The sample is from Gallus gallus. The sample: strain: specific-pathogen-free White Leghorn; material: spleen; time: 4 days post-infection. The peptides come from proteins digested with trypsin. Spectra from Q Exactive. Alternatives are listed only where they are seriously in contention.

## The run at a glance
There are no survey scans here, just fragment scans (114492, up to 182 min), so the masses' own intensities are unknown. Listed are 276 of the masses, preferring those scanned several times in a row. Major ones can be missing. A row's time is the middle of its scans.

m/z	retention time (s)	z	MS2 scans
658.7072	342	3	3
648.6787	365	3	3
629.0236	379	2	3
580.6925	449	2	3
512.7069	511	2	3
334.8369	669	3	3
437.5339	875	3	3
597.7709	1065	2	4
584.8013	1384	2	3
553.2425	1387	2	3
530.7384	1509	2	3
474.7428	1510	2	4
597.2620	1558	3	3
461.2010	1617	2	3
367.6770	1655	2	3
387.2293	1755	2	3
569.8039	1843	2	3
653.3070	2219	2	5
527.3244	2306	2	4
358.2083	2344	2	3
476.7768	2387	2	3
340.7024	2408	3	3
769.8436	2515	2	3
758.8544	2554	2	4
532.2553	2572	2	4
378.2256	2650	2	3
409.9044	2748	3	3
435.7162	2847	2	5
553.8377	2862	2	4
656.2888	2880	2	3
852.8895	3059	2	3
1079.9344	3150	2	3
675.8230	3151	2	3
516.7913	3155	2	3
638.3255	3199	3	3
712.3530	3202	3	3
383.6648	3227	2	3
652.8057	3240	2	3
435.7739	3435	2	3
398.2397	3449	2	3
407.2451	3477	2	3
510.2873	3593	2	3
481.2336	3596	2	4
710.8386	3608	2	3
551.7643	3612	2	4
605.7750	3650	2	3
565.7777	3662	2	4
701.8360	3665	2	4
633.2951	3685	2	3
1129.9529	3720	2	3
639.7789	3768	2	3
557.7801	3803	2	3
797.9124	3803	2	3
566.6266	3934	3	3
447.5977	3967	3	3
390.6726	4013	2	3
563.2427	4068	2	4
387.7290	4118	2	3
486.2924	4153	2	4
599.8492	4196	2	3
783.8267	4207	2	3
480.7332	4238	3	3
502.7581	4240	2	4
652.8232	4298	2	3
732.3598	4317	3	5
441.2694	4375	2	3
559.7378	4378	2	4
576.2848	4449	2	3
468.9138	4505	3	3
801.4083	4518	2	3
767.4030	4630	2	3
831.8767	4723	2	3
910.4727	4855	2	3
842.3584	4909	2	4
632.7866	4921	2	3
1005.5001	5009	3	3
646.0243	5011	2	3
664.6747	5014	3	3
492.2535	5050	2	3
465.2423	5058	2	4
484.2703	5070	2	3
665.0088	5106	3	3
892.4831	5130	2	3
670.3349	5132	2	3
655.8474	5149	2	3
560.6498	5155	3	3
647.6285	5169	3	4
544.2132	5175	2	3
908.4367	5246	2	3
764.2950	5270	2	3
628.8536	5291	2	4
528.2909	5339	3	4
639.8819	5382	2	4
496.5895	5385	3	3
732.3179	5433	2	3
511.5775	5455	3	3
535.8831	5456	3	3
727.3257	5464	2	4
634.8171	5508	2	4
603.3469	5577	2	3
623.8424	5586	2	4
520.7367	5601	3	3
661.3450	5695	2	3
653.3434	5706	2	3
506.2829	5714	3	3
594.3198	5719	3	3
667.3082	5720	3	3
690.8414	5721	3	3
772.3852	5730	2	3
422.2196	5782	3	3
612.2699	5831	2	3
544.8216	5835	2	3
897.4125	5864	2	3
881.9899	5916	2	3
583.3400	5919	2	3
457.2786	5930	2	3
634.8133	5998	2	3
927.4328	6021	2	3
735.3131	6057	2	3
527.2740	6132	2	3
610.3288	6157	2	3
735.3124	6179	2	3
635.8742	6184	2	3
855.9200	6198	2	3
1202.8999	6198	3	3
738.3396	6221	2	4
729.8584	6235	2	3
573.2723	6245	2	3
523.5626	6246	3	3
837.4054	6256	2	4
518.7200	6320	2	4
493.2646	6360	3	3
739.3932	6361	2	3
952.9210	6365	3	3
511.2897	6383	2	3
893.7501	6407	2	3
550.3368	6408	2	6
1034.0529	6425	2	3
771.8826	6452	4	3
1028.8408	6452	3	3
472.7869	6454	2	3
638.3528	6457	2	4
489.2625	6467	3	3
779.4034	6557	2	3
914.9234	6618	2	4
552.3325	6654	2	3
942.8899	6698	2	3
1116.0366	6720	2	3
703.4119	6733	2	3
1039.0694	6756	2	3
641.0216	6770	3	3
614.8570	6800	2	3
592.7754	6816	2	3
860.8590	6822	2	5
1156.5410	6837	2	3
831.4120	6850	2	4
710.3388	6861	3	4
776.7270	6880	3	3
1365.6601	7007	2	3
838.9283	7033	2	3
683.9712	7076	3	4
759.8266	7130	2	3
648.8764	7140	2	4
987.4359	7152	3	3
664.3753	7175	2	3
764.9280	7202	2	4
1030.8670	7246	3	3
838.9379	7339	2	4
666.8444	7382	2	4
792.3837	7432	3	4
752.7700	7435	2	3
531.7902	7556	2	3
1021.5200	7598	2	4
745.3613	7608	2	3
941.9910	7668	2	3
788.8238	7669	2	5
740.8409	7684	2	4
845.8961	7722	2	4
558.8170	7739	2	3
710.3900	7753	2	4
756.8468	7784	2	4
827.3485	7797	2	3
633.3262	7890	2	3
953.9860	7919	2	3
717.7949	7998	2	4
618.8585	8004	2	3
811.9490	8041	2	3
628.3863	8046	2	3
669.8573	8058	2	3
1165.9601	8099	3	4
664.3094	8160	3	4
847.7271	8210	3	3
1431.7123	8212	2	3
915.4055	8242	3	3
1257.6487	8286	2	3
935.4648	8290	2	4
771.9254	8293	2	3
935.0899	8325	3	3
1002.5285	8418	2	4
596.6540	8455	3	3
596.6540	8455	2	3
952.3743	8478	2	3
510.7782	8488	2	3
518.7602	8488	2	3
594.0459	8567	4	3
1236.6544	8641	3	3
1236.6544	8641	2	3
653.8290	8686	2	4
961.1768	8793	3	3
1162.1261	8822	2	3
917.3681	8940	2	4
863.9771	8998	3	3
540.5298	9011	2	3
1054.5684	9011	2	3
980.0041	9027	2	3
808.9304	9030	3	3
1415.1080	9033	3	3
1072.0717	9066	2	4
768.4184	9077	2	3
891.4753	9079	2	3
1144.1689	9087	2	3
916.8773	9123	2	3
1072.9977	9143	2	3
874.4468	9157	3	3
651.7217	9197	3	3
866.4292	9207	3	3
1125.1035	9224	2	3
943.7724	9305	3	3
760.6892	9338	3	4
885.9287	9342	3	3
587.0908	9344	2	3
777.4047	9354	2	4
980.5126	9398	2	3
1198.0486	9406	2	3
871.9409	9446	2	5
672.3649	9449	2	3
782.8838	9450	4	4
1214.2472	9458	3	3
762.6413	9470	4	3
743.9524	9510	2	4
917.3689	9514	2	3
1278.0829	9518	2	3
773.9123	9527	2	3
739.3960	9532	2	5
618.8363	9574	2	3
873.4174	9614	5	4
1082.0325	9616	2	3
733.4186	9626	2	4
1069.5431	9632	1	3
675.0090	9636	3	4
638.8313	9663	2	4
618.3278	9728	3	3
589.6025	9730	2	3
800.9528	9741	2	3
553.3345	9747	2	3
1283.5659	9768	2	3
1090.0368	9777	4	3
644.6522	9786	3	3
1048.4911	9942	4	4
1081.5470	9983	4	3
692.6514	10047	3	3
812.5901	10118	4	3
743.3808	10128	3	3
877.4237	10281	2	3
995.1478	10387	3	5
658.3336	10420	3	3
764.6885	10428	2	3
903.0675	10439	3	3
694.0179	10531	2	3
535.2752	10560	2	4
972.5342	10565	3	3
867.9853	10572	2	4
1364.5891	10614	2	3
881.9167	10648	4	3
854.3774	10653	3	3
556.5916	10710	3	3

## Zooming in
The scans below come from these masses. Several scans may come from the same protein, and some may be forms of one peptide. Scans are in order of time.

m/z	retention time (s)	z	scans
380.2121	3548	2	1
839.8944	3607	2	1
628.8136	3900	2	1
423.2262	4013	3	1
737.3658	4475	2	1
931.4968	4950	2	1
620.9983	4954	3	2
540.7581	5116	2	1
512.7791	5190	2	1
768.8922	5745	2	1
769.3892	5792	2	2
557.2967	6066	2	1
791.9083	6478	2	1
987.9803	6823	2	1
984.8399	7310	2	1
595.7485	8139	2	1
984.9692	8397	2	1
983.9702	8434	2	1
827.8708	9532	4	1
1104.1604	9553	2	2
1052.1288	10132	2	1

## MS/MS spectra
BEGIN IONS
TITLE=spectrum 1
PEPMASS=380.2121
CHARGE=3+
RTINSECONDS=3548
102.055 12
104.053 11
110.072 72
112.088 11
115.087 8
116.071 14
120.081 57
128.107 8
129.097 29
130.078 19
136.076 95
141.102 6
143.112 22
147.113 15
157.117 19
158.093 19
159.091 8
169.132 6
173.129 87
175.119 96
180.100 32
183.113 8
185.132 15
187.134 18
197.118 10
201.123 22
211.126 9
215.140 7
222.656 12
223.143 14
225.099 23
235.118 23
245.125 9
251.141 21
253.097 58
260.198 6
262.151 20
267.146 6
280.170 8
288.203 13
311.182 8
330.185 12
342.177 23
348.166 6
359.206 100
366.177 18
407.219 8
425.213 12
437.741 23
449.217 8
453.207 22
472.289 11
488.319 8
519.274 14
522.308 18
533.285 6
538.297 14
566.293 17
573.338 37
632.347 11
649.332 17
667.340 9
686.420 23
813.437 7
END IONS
Candidates:
1. SIDHLTIPSR - confident, 99%
Protein: Isoleucine--tRNA ligase, cytoplasmic (IARS, A0A8V1AAK5)
Identified fragments: y_3 359.206; y_1 175.119; a_2 173.129; imm H 110.072; y_5 573.338; y_6 686.420; y_3-NH3 342.177; b_2 201.123; b_4 453.207; y_2 262.151; y_1-NH3 158.093; internal IDH 366.177; b_6-H2O 649.332; b_5 566.293; a_5 538.297; a_4 425.213; imm R-NH3 112.088; y_4 472.289; b_6 667.340; y_2-NH3 245.125; b_2-H2O 183.113; internal LT 215.140

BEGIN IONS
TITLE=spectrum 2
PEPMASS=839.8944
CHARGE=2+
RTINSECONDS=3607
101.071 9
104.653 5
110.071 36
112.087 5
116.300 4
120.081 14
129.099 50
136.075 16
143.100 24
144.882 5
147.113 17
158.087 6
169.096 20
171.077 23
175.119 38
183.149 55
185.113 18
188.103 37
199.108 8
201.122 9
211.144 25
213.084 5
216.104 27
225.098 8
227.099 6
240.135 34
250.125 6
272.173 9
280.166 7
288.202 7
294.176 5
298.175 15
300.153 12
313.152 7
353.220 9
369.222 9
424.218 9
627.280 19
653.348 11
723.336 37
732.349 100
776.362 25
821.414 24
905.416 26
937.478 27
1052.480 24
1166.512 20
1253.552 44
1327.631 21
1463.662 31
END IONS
Candidates:
1. NTPLSNFESHQNYK - confident, 99%
Protein: Isoleucine--tRNA ligase, cytoplasmic (IARS, A0A8V1AAK5)
Identified fragments: y_12 2+ 732.349; internal PL-CO 183.149; y_10 1253.552; y_12-H2O 2+ 723.336; a_2 188.103; imm H 110.071; y_7 905.416; y_6 776.362; internal PL 211.144; y_8 1052.480; y_9 1166.512; y_10 2+ 627.280; y_1 147.113; imm Y 136.075; internal PLS 298.175; imm F 120.081; internal LS 201.122; imm Q 101.071; y_3 424.218; internal TP 199.108; internal SH 225.098; internal PLS-H2O 280.166; b_3 313.152

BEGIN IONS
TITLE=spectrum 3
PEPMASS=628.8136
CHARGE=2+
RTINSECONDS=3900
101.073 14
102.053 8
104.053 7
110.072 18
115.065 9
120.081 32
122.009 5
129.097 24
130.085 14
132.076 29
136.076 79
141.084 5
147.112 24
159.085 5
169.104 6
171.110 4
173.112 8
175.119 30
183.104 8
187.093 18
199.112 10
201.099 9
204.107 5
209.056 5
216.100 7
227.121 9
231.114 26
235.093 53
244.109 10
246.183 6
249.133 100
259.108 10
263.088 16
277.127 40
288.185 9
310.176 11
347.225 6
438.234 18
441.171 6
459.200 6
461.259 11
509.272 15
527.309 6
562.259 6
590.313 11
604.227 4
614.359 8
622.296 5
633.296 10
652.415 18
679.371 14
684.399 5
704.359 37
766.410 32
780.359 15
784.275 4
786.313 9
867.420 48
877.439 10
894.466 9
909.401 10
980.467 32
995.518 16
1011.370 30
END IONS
Candidates:
1. EFLYNENTVK - probable, 85%
Protein: Isoleucine--tRNA ligase, cytoplasmic (IARS, A0A8V1AAK5)
Identified fragments: imm Y 136.076; y_7 867.420; y_6 704.359; imm F 120.081; y_1 147.112; y_1-NH3 130.085; y_5 590.313; b_2-H2O 259.108; a_1 102.053; y_3 347.225; y_2 246.183
Further peaks fit a co-eluting peptide: YLAEFATGNDR (2+, m/z 628.80): y_1 175.119; y_5 562.259; y_6 633.296; y_7 780.359; y_8 909.401

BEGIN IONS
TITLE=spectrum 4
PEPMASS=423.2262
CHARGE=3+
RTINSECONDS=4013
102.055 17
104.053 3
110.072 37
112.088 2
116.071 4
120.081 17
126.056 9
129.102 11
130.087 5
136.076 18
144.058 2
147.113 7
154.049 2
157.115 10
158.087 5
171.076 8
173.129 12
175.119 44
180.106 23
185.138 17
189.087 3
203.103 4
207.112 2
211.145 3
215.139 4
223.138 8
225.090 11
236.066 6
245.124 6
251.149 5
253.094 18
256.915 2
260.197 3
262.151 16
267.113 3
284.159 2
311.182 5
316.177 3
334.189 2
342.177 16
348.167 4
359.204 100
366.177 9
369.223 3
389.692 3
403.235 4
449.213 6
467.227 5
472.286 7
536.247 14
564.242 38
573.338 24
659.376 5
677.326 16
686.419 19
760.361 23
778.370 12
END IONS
Against scan 1, the neutral mass is about 129.04 Da heavier. The peaks in common include scan 1's y_1, y_2, y_3, y_4, y_5 and y_6.
Candidates:
1. ESIDHLTIPSR - confident, 98%
Protein: Isoleucine--tRNA ligase, cytoplasmic (IARS, A0A8V1AAK5)
Identified fragments: y_3 359.204; y_1 175.119; b_5-H2O 564.242; imm H 110.072; y_5 573.338; y_3 2+ 180.106; y_6 686.419; internal DH 253.094; a_1 102.055; y_3-NH3 342.177; y_2 262.151; b_6-H2O 677.326; b_7-H2O 778.370; internal IDH 366.177; y_4 472.286; y_2-NH3 245.124; internal DHLT 467.227; internal HL 251.149; internal LT 215.139; y_7-H2O 2+ 403.235; b_7-H2O 2+ 389.692; internal IP 211.145; a_2 189.087; imm R-NH3 112.088

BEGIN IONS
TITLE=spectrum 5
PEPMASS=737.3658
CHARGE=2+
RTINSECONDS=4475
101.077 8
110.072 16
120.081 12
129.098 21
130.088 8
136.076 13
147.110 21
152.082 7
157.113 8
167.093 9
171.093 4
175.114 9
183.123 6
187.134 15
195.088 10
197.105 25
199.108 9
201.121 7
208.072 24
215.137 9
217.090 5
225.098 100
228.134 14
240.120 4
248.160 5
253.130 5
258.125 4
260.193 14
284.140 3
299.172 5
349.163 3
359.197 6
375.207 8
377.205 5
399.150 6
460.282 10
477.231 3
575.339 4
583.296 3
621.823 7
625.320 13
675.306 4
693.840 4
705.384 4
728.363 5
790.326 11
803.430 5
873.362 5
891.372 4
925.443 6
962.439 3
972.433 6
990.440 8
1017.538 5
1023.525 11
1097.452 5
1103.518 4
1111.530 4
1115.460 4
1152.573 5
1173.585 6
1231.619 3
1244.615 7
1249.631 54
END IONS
Candidates:
1. SHPEGDYLDTVIK - confident, 99%
Protein: Isoleucine--tRNA ligase, cytoplasmic (IARS, A0A8V1AAK5)
Identified fragments: b_2 225.098; y_11 1249.631; a_2 197.105; y_1 147.110; imm H 110.072; y_2 260.193; imm Y 136.076; y_11 2+ 625.320; y_9 1023.525; y_1-NH3 130.088; internal TV 201.121; internal PEGD 399.150; b_10-H2O 1097.452; parent-H2O 2+ 728.363; y_10 1152.573; b_10 1115.460; y_5 575.339; y_12 2+ 693.840; y_11-H2O 1231.619

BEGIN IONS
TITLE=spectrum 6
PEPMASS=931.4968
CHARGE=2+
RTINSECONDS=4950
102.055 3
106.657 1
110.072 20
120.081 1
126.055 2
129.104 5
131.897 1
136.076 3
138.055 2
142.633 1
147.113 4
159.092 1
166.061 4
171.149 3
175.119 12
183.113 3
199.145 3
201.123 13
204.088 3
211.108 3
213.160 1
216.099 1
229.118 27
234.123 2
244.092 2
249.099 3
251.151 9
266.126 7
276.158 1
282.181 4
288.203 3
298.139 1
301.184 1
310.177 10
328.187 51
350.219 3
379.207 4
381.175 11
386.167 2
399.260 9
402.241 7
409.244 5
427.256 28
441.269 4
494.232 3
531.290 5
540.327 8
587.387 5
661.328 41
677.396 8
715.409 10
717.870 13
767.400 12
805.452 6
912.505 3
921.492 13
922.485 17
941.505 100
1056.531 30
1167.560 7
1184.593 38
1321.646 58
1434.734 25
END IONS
Candidates:
1. EVVVIHQDPEALENIR as its M+1 isotope - confident, 99%
Protein: Isoleucine--tRNA ligase, cytoplasmic (IARS, A0A8V1AAK5)
Identified fragments: y_8 941.505; y_11 1321.646; b_3 328.187; y_11 2+ 661.328; y_10 1184.593; y_9 1056.531; b_4 427.256; b_2 229.118; y_12 1434.734; imm H 110.072; parent-NH3 2+ 922.485; y_12 2+ 717.870; a_2 201.123; y_13 2+ 767.400; y_1 175.119; y_6 715.409; b_3-H2O 310.177; a_4 399.260; internal IH 251.151; b_6 677.396; internal HQ 266.126; y_10-NH3 1167.560; y_3 402.241; b_7 805.452; b_4-H2O 409.244; y_4 531.290; internal IHQ 379.207; a_1 102.055; internal IHQD 494.232; internal VIH 350.219; internal VV 199.145; y_2 288.203; internal VV-CO 171.149; b_2-H2O 211.108; internal QD 244.092; internal VI 213.160; internal PEA 298.139; internal QD-CO 216.099

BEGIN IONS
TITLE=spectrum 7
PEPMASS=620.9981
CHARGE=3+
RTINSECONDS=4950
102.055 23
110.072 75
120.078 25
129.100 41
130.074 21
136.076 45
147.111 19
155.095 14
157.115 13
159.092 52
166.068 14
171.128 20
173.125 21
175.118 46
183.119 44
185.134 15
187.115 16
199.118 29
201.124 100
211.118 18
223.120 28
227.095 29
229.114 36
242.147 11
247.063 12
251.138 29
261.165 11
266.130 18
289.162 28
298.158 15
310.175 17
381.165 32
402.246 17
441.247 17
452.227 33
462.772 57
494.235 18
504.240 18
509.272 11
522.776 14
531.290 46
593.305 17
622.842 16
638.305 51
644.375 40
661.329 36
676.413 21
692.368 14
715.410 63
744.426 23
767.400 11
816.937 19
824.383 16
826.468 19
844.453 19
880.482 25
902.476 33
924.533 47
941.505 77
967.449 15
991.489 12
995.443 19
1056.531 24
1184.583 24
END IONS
Candidates:
1. EVVVIHQDPEALENIR - confident, 99%
Protein: Isoleucine--tRNA ligase, cytoplasmic (IARS, A0A8V1AAK5)
Identified fragments: a_2 201.124; y_8 941.505; imm H 110.072; y_6 715.410; y_4 531.290; y_1 175.118; y_5 644.375; y_11 2+ 661.329; b_8-NH3 2+ 452.227; b_8-H2O 902.476; y_10 1184.583; y_9 1056.531; a_1 102.055; y_14 2+ 816.937; y_7 844.453; internal IHQD 494.235; b_3-H2O 310.175; y_3 402.246; b_9 2+ 509.272; y_13 2+ 767.400

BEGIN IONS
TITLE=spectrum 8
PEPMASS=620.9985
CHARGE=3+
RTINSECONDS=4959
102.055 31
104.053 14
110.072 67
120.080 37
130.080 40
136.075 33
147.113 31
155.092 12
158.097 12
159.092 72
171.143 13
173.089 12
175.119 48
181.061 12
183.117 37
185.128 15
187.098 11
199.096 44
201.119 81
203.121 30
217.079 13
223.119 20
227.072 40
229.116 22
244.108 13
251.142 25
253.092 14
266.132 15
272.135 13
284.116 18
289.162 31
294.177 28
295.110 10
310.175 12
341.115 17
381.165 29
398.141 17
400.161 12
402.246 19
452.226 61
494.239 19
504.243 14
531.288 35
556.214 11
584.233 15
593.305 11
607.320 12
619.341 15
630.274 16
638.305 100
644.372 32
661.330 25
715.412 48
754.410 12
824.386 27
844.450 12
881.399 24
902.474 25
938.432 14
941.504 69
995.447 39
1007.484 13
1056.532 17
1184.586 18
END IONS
The same precursor as scan 7 and at about the same time. The peaks in common include scan 7's y_4, y_5, y_6, y_7, y_8, y_9, y_10 and y_11 2+.
Candidates:
1. EVVVIHQDPEALENIR - confident, 98%
Protein: Isoleucine--tRNA ligase, cytoplasmic (IARS, A0A8V1AAK5)
Identified fragments: y_8 941.504; imm H 110.072; y_6 715.412; y_1 175.119; y_4 531.288; y_5 644.372; a_1 102.055; b_8-H2O 902.474; y_11 2+ 661.330; b_2 229.116; y_3 402.246; internal IHQD 494.239; y_10 1184.586; y_9 1056.532; b_3-H2O 310.175; y_7 844.450

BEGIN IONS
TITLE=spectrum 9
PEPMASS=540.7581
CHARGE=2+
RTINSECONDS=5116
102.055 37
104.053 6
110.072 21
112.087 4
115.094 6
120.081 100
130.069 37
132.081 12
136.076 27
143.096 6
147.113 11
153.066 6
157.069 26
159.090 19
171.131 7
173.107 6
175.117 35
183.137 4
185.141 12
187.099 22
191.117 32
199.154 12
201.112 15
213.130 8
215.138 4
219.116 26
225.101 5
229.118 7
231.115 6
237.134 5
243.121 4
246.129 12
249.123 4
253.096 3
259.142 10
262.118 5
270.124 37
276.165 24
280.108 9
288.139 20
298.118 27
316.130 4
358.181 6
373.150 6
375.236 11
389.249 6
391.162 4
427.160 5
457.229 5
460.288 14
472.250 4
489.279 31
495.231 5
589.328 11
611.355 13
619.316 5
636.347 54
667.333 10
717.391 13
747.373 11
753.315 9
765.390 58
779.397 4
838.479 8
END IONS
Candidates:
1. EWEFNVTR - confident, 99%
Protein: Isoleucine--tRNA ligase, cytoplasmic (IARS, A0A8V1AAK5)
Identified fragments: imm F 120.081; y_6 765.390; y_5 636.347; a_1 102.055; y_1 175.117; y_4 489.279; b_2-H2O 298.118; y_2 276.165; imm W 159.090; y_3 375.236; y_6-H2O 747.373; y_2-NH3 259.142; internal EFN-H2O 373.150; internal FN 262.118; b_3-H2O 427.160; y_5-NH3 619.316; b_2 316.130; y_4-NH3 472.250; internal EFN 391.162; imm R-NH3 112.087
Further peaks fit a co-eluting peptide: AASHQEEFGAEALTR (3+, m/z 539.59): y_3 389.249; y_4 460.288; b_5 495.231; y_5 589.328; y_7 717.391; b_7 753.315

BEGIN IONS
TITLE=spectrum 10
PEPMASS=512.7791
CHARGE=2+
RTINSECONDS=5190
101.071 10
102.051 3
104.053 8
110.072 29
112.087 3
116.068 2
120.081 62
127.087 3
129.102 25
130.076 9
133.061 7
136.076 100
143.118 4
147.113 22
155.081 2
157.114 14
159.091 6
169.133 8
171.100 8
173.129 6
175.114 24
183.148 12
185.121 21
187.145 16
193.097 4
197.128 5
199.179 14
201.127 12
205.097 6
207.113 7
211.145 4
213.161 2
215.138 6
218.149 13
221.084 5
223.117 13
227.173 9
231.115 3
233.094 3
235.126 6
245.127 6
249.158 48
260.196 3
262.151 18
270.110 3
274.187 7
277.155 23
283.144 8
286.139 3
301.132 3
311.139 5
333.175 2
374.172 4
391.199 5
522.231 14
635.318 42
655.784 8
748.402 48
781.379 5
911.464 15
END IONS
Candidates:
1. IYILMESR - confident, 99%
Protein: Isoleucine--tRNA ligase, cytoplasmic (IARS, A0A8V1AAK5)
Identified fragments: imm Y 136.076; y_6 748.402; a_2 249.158; y_5 635.318; b_2 277.155; y_2 262.151; y_7 911.464; y_4 522.231; internal IL-CO 199.179; internal IL 227.173; imm M 104.053; y_2-NH3 245.127; internal LME 374.172; imm R-NH3 112.087

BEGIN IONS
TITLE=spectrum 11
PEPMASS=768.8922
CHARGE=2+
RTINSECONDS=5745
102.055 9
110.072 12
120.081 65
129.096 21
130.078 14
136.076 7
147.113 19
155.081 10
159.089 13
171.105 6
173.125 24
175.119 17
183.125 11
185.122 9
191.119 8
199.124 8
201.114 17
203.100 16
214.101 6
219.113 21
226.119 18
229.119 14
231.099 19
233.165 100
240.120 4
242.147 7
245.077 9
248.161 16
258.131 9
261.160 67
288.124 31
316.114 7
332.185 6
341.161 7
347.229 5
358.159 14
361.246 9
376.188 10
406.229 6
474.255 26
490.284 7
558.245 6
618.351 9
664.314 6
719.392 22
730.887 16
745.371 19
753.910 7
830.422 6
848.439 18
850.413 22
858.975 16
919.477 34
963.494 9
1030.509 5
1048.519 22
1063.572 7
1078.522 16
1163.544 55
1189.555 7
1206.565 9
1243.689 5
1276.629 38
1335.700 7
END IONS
Candidates:
1. LFLDEAETQEITK - confident, 99%
Protein: Isoleucine--tRNA ligase, cytoplasmic (IARS, A0A8V1AAK5)
Identified fragments: a_2 233.165; b_2 261.160; imm F 120.081; y_10 1163.544; y_11 1276.629; y_8 919.477; y_6 719.392; y_9 1048.519; y_1 147.113; internal ET 231.099; y_7 848.439; y_2 248.161; internal LD 229.119; internal LDE 358.159; internal FLD 376.188; imm E 102.055; y_5 618.351; internal DE 245.077; y_3 361.246; y_4 490.284; internal DEA 316.114; y_7-H2O 830.422; y_9-H2O 1030.509

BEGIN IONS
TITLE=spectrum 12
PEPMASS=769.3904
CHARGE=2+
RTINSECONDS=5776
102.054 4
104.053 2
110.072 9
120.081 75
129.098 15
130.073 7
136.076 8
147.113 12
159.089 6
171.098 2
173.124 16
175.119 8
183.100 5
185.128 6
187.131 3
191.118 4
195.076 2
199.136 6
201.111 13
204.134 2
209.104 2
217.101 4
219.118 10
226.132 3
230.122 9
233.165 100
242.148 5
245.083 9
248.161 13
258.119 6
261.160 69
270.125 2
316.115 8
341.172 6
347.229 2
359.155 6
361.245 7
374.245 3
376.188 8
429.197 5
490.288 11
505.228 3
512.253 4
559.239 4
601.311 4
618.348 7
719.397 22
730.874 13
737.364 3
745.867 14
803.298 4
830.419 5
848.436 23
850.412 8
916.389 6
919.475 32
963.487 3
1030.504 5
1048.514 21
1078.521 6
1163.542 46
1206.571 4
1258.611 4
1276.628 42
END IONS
Candidates:
1. LFLDEAETQEITK as its M+1 isotope - confident, 99%
Protein: Isoleucine--tRNA ligase, cytoplasmic (IARS, A0A8V1AAK5)
Identified fragments: a_2 233.165; imm F 120.081; b_2 261.160; y_10 1163.542; y_11 1276.628; y_8 919.475; y_7 848.436; y_6 719.397; y_9 1048.514; y_2 248.161; y_1 147.113; y_4 490.288; internal DEA 316.115; internal FLD 376.188; y_5 618.348; y_3 361.245; internal ETQ 359.155; y_9-H2O 1030.504; y_7-H2O 830.419; internal LDEA 429.197; imm E 102.054; y_11-H2O 1258.611; b_3 374.245; internal FLDE 505.228

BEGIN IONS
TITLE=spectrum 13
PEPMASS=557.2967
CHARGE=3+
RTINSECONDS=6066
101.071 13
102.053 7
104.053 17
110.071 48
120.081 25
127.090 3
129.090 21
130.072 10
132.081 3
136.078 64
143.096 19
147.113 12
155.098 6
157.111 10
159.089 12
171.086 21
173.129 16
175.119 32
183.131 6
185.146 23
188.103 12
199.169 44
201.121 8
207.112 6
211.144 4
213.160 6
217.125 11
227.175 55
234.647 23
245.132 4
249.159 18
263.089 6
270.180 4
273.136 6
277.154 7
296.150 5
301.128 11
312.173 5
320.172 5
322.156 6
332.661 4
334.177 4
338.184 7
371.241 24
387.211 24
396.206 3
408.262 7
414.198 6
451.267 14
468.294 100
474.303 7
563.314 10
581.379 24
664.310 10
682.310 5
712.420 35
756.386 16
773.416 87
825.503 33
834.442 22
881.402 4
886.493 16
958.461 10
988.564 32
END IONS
Candidates:
1. NTESIHYLMLPPVR - confident, 99%
Protein: Isoleucine--tRNA ligase, cytoplasmic (IARS, A0A8V1AAK5)
Identified fragments: y_4 468.294; imm Y 136.078; imm H 110.071; y_6 712.420; y_7 825.503; y_8 988.564; y_1 175.119; y_5 581.379; y_3 371.241; y_4 2+ 234.647; internal YL-CO 249.159; imm M 104.053; y_4-NH3 451.267; a_2 188.103; internal HY 301.128; b_8 958.461; y_9 2+ 563.314; b_6-H2O 664.310; internal YL 277.154; internal SIH 338.184; internal HY-CO 273.136; b_6 682.310; internal SIH-H2O 320.172; b_6-H2O 2+ 332.661; internal LP 211.144; internal LM 245.132

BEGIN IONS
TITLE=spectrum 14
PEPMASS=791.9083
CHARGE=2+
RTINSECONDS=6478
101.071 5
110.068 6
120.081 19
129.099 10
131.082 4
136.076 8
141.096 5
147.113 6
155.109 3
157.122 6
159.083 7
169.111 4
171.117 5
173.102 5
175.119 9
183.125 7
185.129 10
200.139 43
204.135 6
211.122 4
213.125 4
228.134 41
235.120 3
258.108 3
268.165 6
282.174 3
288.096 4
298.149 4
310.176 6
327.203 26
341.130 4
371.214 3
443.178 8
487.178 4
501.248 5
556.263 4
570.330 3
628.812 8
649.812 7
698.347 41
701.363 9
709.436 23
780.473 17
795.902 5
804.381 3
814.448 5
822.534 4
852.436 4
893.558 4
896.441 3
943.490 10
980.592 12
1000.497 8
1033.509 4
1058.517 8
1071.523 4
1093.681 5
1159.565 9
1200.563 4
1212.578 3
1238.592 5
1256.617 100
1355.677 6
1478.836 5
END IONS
Candidates:
1. NLVPTDEITVYYR - confident, 99%
Protein: Isoleucine--tRNA ligase, cytoplasmic (IARS, A0A8V1AAK5)
Identified fragments: y_10 1256.617; a_2 200.139; b_2 228.134; b_3 327.203; y_7 943.490; y_9 1159.565; y_1 175.119; y_5 701.363; y_10 2+ 628.812; y_8 1058.517; internal PTDE 443.178; imm Y 136.076; b_3-NH3 310.176; y_11 1355.677; y_6 814.448; y_3 501.248; internal PTDEI 556.263

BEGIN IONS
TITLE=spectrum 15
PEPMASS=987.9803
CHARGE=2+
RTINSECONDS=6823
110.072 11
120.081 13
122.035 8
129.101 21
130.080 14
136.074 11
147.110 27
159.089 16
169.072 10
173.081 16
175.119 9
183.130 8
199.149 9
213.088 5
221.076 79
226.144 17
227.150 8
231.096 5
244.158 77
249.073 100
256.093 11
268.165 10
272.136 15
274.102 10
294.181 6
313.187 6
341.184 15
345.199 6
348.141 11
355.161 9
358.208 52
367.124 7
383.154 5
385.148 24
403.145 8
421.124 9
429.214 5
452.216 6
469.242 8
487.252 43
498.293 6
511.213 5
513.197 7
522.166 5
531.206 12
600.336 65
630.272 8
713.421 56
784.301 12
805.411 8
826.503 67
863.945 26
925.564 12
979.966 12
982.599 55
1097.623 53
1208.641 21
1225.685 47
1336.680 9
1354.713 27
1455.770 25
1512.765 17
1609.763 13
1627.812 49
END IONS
Candidates:
1. VC(+45.99)VN(+0.98)GTEQDGVLLLENPK - probable, 90%
Protein: Isoleucine--tRNA ligase, cytoplasmic (IARS, A0A8V1AAK5)
Identified fragments: b_2 249.073; a_2 221.076; y_7 826.503; y_5 600.336; y_6 713.421; y_9 982.599; y_10 1097.623; y_3 358.208; y_15 1627.812; y_11 1225.685; y_4 487.252; y_12 1354.713; y_16 2+ 863.945; y_13 1455.770; y_1-H2O 129.101; y_11-NH3 1208.641; y_3-NH3 341.184; y_8 925.564; b_3 348.141; internal N(+0.98)GT-H2O 256.093; internal N(+0.98)GT 274.102; internal C(+45.99)VN(+0.98)G 421.124; y_4-H2O 469.242; y_15-H2O 2+ 805.411; internal N(+0.98)GTE 403.145; internal TE 231.096; internal TE-H2O 213.088

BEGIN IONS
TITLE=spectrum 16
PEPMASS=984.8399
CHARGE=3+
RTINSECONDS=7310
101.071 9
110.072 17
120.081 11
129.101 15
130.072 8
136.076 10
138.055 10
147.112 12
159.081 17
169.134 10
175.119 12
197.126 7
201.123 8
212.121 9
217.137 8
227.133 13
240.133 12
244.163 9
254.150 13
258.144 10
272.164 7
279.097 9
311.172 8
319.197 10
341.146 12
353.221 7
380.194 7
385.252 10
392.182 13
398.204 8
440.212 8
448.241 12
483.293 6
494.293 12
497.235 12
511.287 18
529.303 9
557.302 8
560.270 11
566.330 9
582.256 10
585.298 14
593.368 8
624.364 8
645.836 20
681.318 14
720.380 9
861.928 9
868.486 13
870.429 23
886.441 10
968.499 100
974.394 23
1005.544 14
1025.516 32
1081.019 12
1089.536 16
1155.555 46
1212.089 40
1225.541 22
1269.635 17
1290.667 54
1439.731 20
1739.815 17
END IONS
Candidates:
1. GTVGTLLMENPVGQN(+0.98)GLTYHGLLHETAK as its M+1 isotope - probable, 85%
Protein: Isoleucine--tRNA ligase, cytoplasmic (IARS, A0A8V1AAK5)
Identified fragments: y_18 2+ 968.499; y_21 2+ 1155.555; y_22 2+ 1212.089; y_19 2+ 1025.516; y_16 2+ 870.429; b_6-H2O 511.287; b_13 1269.635; imm H 110.072; y_1-H2O 129.101; y_9 1005.544; y_5 585.298; internal PVG 254.150; y_8 868.486; y_20-H2O 2+ 1081.019; b_3-H2O 240.133; internal ENP 341.146; y_1 147.112; internal PVGQN(+0.98) 497.235; y_4 448.241; internal PV-CO 169.134; y_3 319.197; imm Y 136.076; b_3 258.144; b_6 529.303; y_13 2+ 720.380; y_16-NH3 2+ 861.928; imm Q 101.071; b_5-H2O 398.204; internal NPV 311.172; y_2-NH3 201.123; b_7-H2O 624.364; internal ENPV 440.212; internal PV 197.126; internal LHE 380.194

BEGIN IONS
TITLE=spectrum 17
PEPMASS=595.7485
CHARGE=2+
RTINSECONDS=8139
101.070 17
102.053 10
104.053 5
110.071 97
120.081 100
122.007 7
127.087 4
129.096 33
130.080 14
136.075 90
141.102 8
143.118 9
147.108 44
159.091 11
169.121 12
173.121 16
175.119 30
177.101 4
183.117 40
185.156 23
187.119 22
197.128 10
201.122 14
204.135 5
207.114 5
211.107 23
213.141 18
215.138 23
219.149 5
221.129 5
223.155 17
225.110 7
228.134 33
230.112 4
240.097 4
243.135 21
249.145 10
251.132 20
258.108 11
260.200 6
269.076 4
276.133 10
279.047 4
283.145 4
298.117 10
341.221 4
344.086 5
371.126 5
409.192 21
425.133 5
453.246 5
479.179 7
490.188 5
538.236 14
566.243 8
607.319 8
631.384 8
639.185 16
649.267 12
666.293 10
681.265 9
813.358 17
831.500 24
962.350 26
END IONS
Candidates:
1. LNC(+45.99)FQEC(+45.99)LK as its M+1 isotope - confident, 99%
Protein: Isoleucine--tRNA ligase, cytoplasmic (IARS, A0A8V1AAK5)
Identified fragments: imm F 120.081; b_2 228.134; y_7 962.350; b_2-NH3 211.107; y_3 409.192; y_6 813.358; imm Q 101.070; y_4 538.236; y_5-NH3 649.267; y_5 666.293; imm E 102.053; y_2 260.200; internal C(+45.99)FQ 425.133

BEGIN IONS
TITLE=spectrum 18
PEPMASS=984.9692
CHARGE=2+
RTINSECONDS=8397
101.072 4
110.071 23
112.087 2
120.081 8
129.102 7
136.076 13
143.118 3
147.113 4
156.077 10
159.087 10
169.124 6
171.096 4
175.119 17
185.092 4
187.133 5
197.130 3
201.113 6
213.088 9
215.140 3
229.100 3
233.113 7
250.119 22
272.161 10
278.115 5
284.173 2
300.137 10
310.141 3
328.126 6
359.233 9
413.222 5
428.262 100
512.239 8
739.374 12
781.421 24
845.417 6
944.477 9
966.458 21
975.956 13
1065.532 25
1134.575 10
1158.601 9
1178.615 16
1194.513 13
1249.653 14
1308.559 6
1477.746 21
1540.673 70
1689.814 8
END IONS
Candidates:
1. NYPDPMAIVNSYGADALR as its M+2 isotope - probable, 90%
Protein: Isoleucine--tRNA ligase, cytoplasmic (IARS, A0A8V1AAK5)
Identified fragments: y_10 1065.532; a_2 250.119; y_9 966.458; y_14 1477.746; y_1 175.119; y_11 1178.615; y_12 1249.653; imm Y 136.076; y_14 2+ 739.374; internal PMA 300.137; y_3 359.233; y_16 1689.814; y_16 2+ 845.417; b_2 278.115; internal PMAI 413.222; internal PDP 310.141; imm R-NH3 112.087

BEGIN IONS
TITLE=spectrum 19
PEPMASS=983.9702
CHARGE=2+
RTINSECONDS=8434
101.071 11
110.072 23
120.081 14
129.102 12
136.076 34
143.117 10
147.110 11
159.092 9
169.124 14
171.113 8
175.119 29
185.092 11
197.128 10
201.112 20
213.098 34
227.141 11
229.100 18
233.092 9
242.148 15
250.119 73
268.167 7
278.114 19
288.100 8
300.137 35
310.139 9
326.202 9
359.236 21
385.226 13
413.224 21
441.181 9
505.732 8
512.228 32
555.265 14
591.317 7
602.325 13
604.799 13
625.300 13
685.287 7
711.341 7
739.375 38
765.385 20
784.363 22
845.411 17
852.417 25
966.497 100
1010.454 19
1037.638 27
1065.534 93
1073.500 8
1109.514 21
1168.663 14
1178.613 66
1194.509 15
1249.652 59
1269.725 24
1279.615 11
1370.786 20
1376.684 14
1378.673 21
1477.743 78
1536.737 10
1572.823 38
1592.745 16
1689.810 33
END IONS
Candidates:
1. NYPDPMAIVNSYGADALR - confident, 99%
Protein: Isoleucine--tRNA ligase, cytoplasmic (IARS, A0A8V1AAK5)
Identified fragments: y_10 1065.534; y_14 1477.743; a_2 250.119; y_11 1178.613; y_12 1249.652; y_14 2+ 739.375; internal PMA 300.137; imm Y 136.076; y_16 1689.810; y_1 175.119; y_8 852.417; y_3 359.236; y_7 765.385; b_2 278.114; internal PM 229.100; y_16 2+ 845.411; y_15 1592.745; y_6 602.325; internal PDPMAI 625.300; internal PDPM 441.181; internal PDP 310.139

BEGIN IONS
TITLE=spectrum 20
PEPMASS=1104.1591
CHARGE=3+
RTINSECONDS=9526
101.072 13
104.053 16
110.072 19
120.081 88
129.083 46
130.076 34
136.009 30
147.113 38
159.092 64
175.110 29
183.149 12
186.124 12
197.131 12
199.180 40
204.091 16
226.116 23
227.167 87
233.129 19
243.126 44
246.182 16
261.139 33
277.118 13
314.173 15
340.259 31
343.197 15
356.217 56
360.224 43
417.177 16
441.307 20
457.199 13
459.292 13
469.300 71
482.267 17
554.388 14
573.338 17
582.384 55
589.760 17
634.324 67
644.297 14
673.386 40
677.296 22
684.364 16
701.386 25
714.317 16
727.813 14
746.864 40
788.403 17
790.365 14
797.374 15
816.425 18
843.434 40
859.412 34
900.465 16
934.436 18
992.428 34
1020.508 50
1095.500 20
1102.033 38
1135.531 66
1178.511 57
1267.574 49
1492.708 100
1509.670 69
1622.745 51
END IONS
Candidates:
1. RVPEVFDC(+45.99)WFESGSMPYAQVHYPFENK as its M+2 isotope - probable, 90%
Protein: Isoleucine--tRNA ligase, cytoplasmic (IARS, A0A8V1AAK5)
Identified fragments: y_12 1492.708; imm F 120.081; y_5 634.324; imm W 159.092; b_9 1178.511; y_12 2+ 746.864; b_7 843.434; y_1 147.113; b_8 992.428; b_4-NH3 2+ 233.129; imm H 110.072; y_7 934.436; b_9 2+ 589.760; b_4 482.267; imm M 104.053; y_6 797.374; b_11 2+ 727.813; imm Q 101.072

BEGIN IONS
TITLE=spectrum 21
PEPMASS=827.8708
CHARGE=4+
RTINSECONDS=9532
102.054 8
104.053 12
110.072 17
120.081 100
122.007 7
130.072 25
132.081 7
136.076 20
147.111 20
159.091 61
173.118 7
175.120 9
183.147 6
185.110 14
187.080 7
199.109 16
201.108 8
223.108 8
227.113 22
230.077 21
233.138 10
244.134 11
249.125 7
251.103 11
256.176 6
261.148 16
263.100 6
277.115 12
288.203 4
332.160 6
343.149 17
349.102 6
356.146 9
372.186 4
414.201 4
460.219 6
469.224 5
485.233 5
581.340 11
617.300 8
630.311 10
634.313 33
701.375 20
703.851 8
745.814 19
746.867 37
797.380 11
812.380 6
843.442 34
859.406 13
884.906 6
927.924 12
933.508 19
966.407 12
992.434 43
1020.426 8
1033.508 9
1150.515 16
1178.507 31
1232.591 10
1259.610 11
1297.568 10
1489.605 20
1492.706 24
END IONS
Candidates:
1. RVPEVFDC(+45.99)WFESGSMPYAQVHYPFENK - confident, 99%
Protein: Isoleucine--tRNA ligase, cytoplasmic (IARS, A0A8V1AAK5)
Identified fragments: b_2-NH3 2+ 120.081; imm W 159.091; b_8 992.434; y_12 2+ 746.867; b_7 843.442; y_5 634.313; b_9 1178.507; y_12 1492.706; y_1 147.111; imm Y 136.076; imm H 110.072; y_19-NH3 2+ 1150.515; y_16 2+ 927.924; imm M 104.053; internal FE 277.115; b_5 581.340; y_6 797.380; y_10 1232.591; y_8 1033.508; imm E 102.054; y_5-NH3 617.300; internal FE-CO 249.125; b_2 256.176; internal PYA 332.160; y_13 2+ 812.380; internal PYAQ 460.219; internal FD 263.100; y_3-H2O 372.186

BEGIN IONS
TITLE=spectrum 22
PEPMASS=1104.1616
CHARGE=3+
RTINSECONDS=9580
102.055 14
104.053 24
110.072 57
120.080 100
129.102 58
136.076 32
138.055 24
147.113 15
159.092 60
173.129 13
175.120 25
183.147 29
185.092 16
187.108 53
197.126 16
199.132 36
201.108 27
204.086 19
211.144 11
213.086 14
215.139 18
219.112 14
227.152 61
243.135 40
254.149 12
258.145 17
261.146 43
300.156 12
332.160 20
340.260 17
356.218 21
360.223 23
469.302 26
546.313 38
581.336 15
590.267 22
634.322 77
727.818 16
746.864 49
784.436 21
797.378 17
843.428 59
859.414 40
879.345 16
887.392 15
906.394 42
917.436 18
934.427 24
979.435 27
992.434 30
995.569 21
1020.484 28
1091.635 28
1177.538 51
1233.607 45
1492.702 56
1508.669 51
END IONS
Candidates:
1. RVPEVFDC(+45.99)WFESGSMPYAQVHYPFENK as its M+2 isotope - probable, 90%
Protein: Isoleucine--tRNA ligase, cytoplasmic (IARS, A0A8V1AAK5)
Identified fragments: b_2-NH3 2+ 120.080; y_5 634.322; imm W 159.092; b_7 843.428; y_1-H2O 129.102; imm H 110.072; y_12 1492.702; y_12 2+ 746.864; imm Y 136.076; b_8 992.434; y_7 934.427; imm M 104.053; internal PYA 332.160; y_6 797.378; b_11 2+ 727.818; b_5 581.336; y_1 147.113; imm E 102.055

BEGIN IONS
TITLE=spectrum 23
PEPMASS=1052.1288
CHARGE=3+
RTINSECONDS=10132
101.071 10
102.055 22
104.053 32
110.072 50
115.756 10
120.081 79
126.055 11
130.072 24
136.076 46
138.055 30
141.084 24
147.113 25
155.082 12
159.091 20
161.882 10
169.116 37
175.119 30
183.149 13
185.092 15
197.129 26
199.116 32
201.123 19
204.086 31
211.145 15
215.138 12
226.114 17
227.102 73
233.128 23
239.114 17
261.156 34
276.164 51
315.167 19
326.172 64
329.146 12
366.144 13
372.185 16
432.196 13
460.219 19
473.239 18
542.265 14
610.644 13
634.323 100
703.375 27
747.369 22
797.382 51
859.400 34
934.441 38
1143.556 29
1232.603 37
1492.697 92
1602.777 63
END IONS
Candidates:
1. VPEVFDC(+45.99)WFESGSMPYAQVHYPFENK as its M+2 isotope - probable, 90%
Protein: Isoleucine--tRNA ligase, cytoplasmic (IARS, A0A8V1AAK5)
Identified fragments: y_5 634.323; imm F 120.081; internal PE 227.102; b_3 326.172; y_6 797.382; imm H 110.072; imm Y 136.076; y_7 934.441; y_10 1232.603; y_2 261.156; imm M 104.053; y_9-H2O 1143.556; b_2 197.129; y_1 147.113; imm E 102.055; imm W 159.091; internal PYAQ 460.219; internal PEVF 473.239; y_3-H2O 372.185; imm Q 101.071

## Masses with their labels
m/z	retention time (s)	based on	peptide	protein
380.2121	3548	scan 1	SIDHLTIPSR	IARS
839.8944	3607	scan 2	NTPLSNFESHQNYK	IARS
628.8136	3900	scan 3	EFLYNENTVK	IARS
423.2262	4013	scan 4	ESIDHLTIPSR	IARS
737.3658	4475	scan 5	SHPEGDYLDTVIK	IARS
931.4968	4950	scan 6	EVVVIHQDPEALENIR as its M+1 isotope	IARS
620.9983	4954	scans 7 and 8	EVVVIHQDPEALENIR	IARS
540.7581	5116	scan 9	EWEFNVTR	IARS
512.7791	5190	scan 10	IYILMESR	IARS
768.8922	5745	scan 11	LFLDEAETQEITK	IARS
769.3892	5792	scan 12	LFLDEAETQEITK as its M+1 isotope	IARS
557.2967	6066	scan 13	NTESIHYLMLPPVR	IARS
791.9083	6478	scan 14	NLVPTDEITVYYR	IARS
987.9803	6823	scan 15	VC(+45.99)VN(+0.98)GTEQDGVLLLENPK	IARS
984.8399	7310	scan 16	GTVGTLLMENPVGQN(+0.98)GLTYHGLLHETAK as its M+1 isotope	IARS
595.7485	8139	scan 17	LNC(+45.99)FQEC(+45.99)LK as its M+1 isotope	IARS
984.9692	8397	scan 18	NYPDPMAIVNSYGADALR as its M+2 isotope	IARS
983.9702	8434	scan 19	NYPDPMAIVNSYGADALR	IARS
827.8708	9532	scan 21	RVPEVFDC(+45.99)WFESGSMPYAQVHYPFENK	IARS
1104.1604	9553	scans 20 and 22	RVPEVFDC(+45.99)WFESGSMPYAQVHYPFENK as its M+2 isotope	IARS
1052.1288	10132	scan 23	VPEVFDC(+45.99)WFESGSMPYAQVHYPFENK as its M+2 isotope	IARS

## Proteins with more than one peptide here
- Scans 1, 2, 3, 4, 5, 6, 7, 8, 9, 10, 11, 12, 13, 14, 15, 16, 17, 18, 19, 20, 21, 22 and 23: 17 peptides of Isoleucine--tRNA ligase, cytoplasmic (IARS, A0A8V1AAK5). These scans cover residues 41-49, 146-153, 202-215, 271-278, 517-527, 535-561, 623-640, 694-703, 814-827, 866-881, 1019-1044, 1106-1123, 1208-1235 and 1246-1258 of its 1281 residues.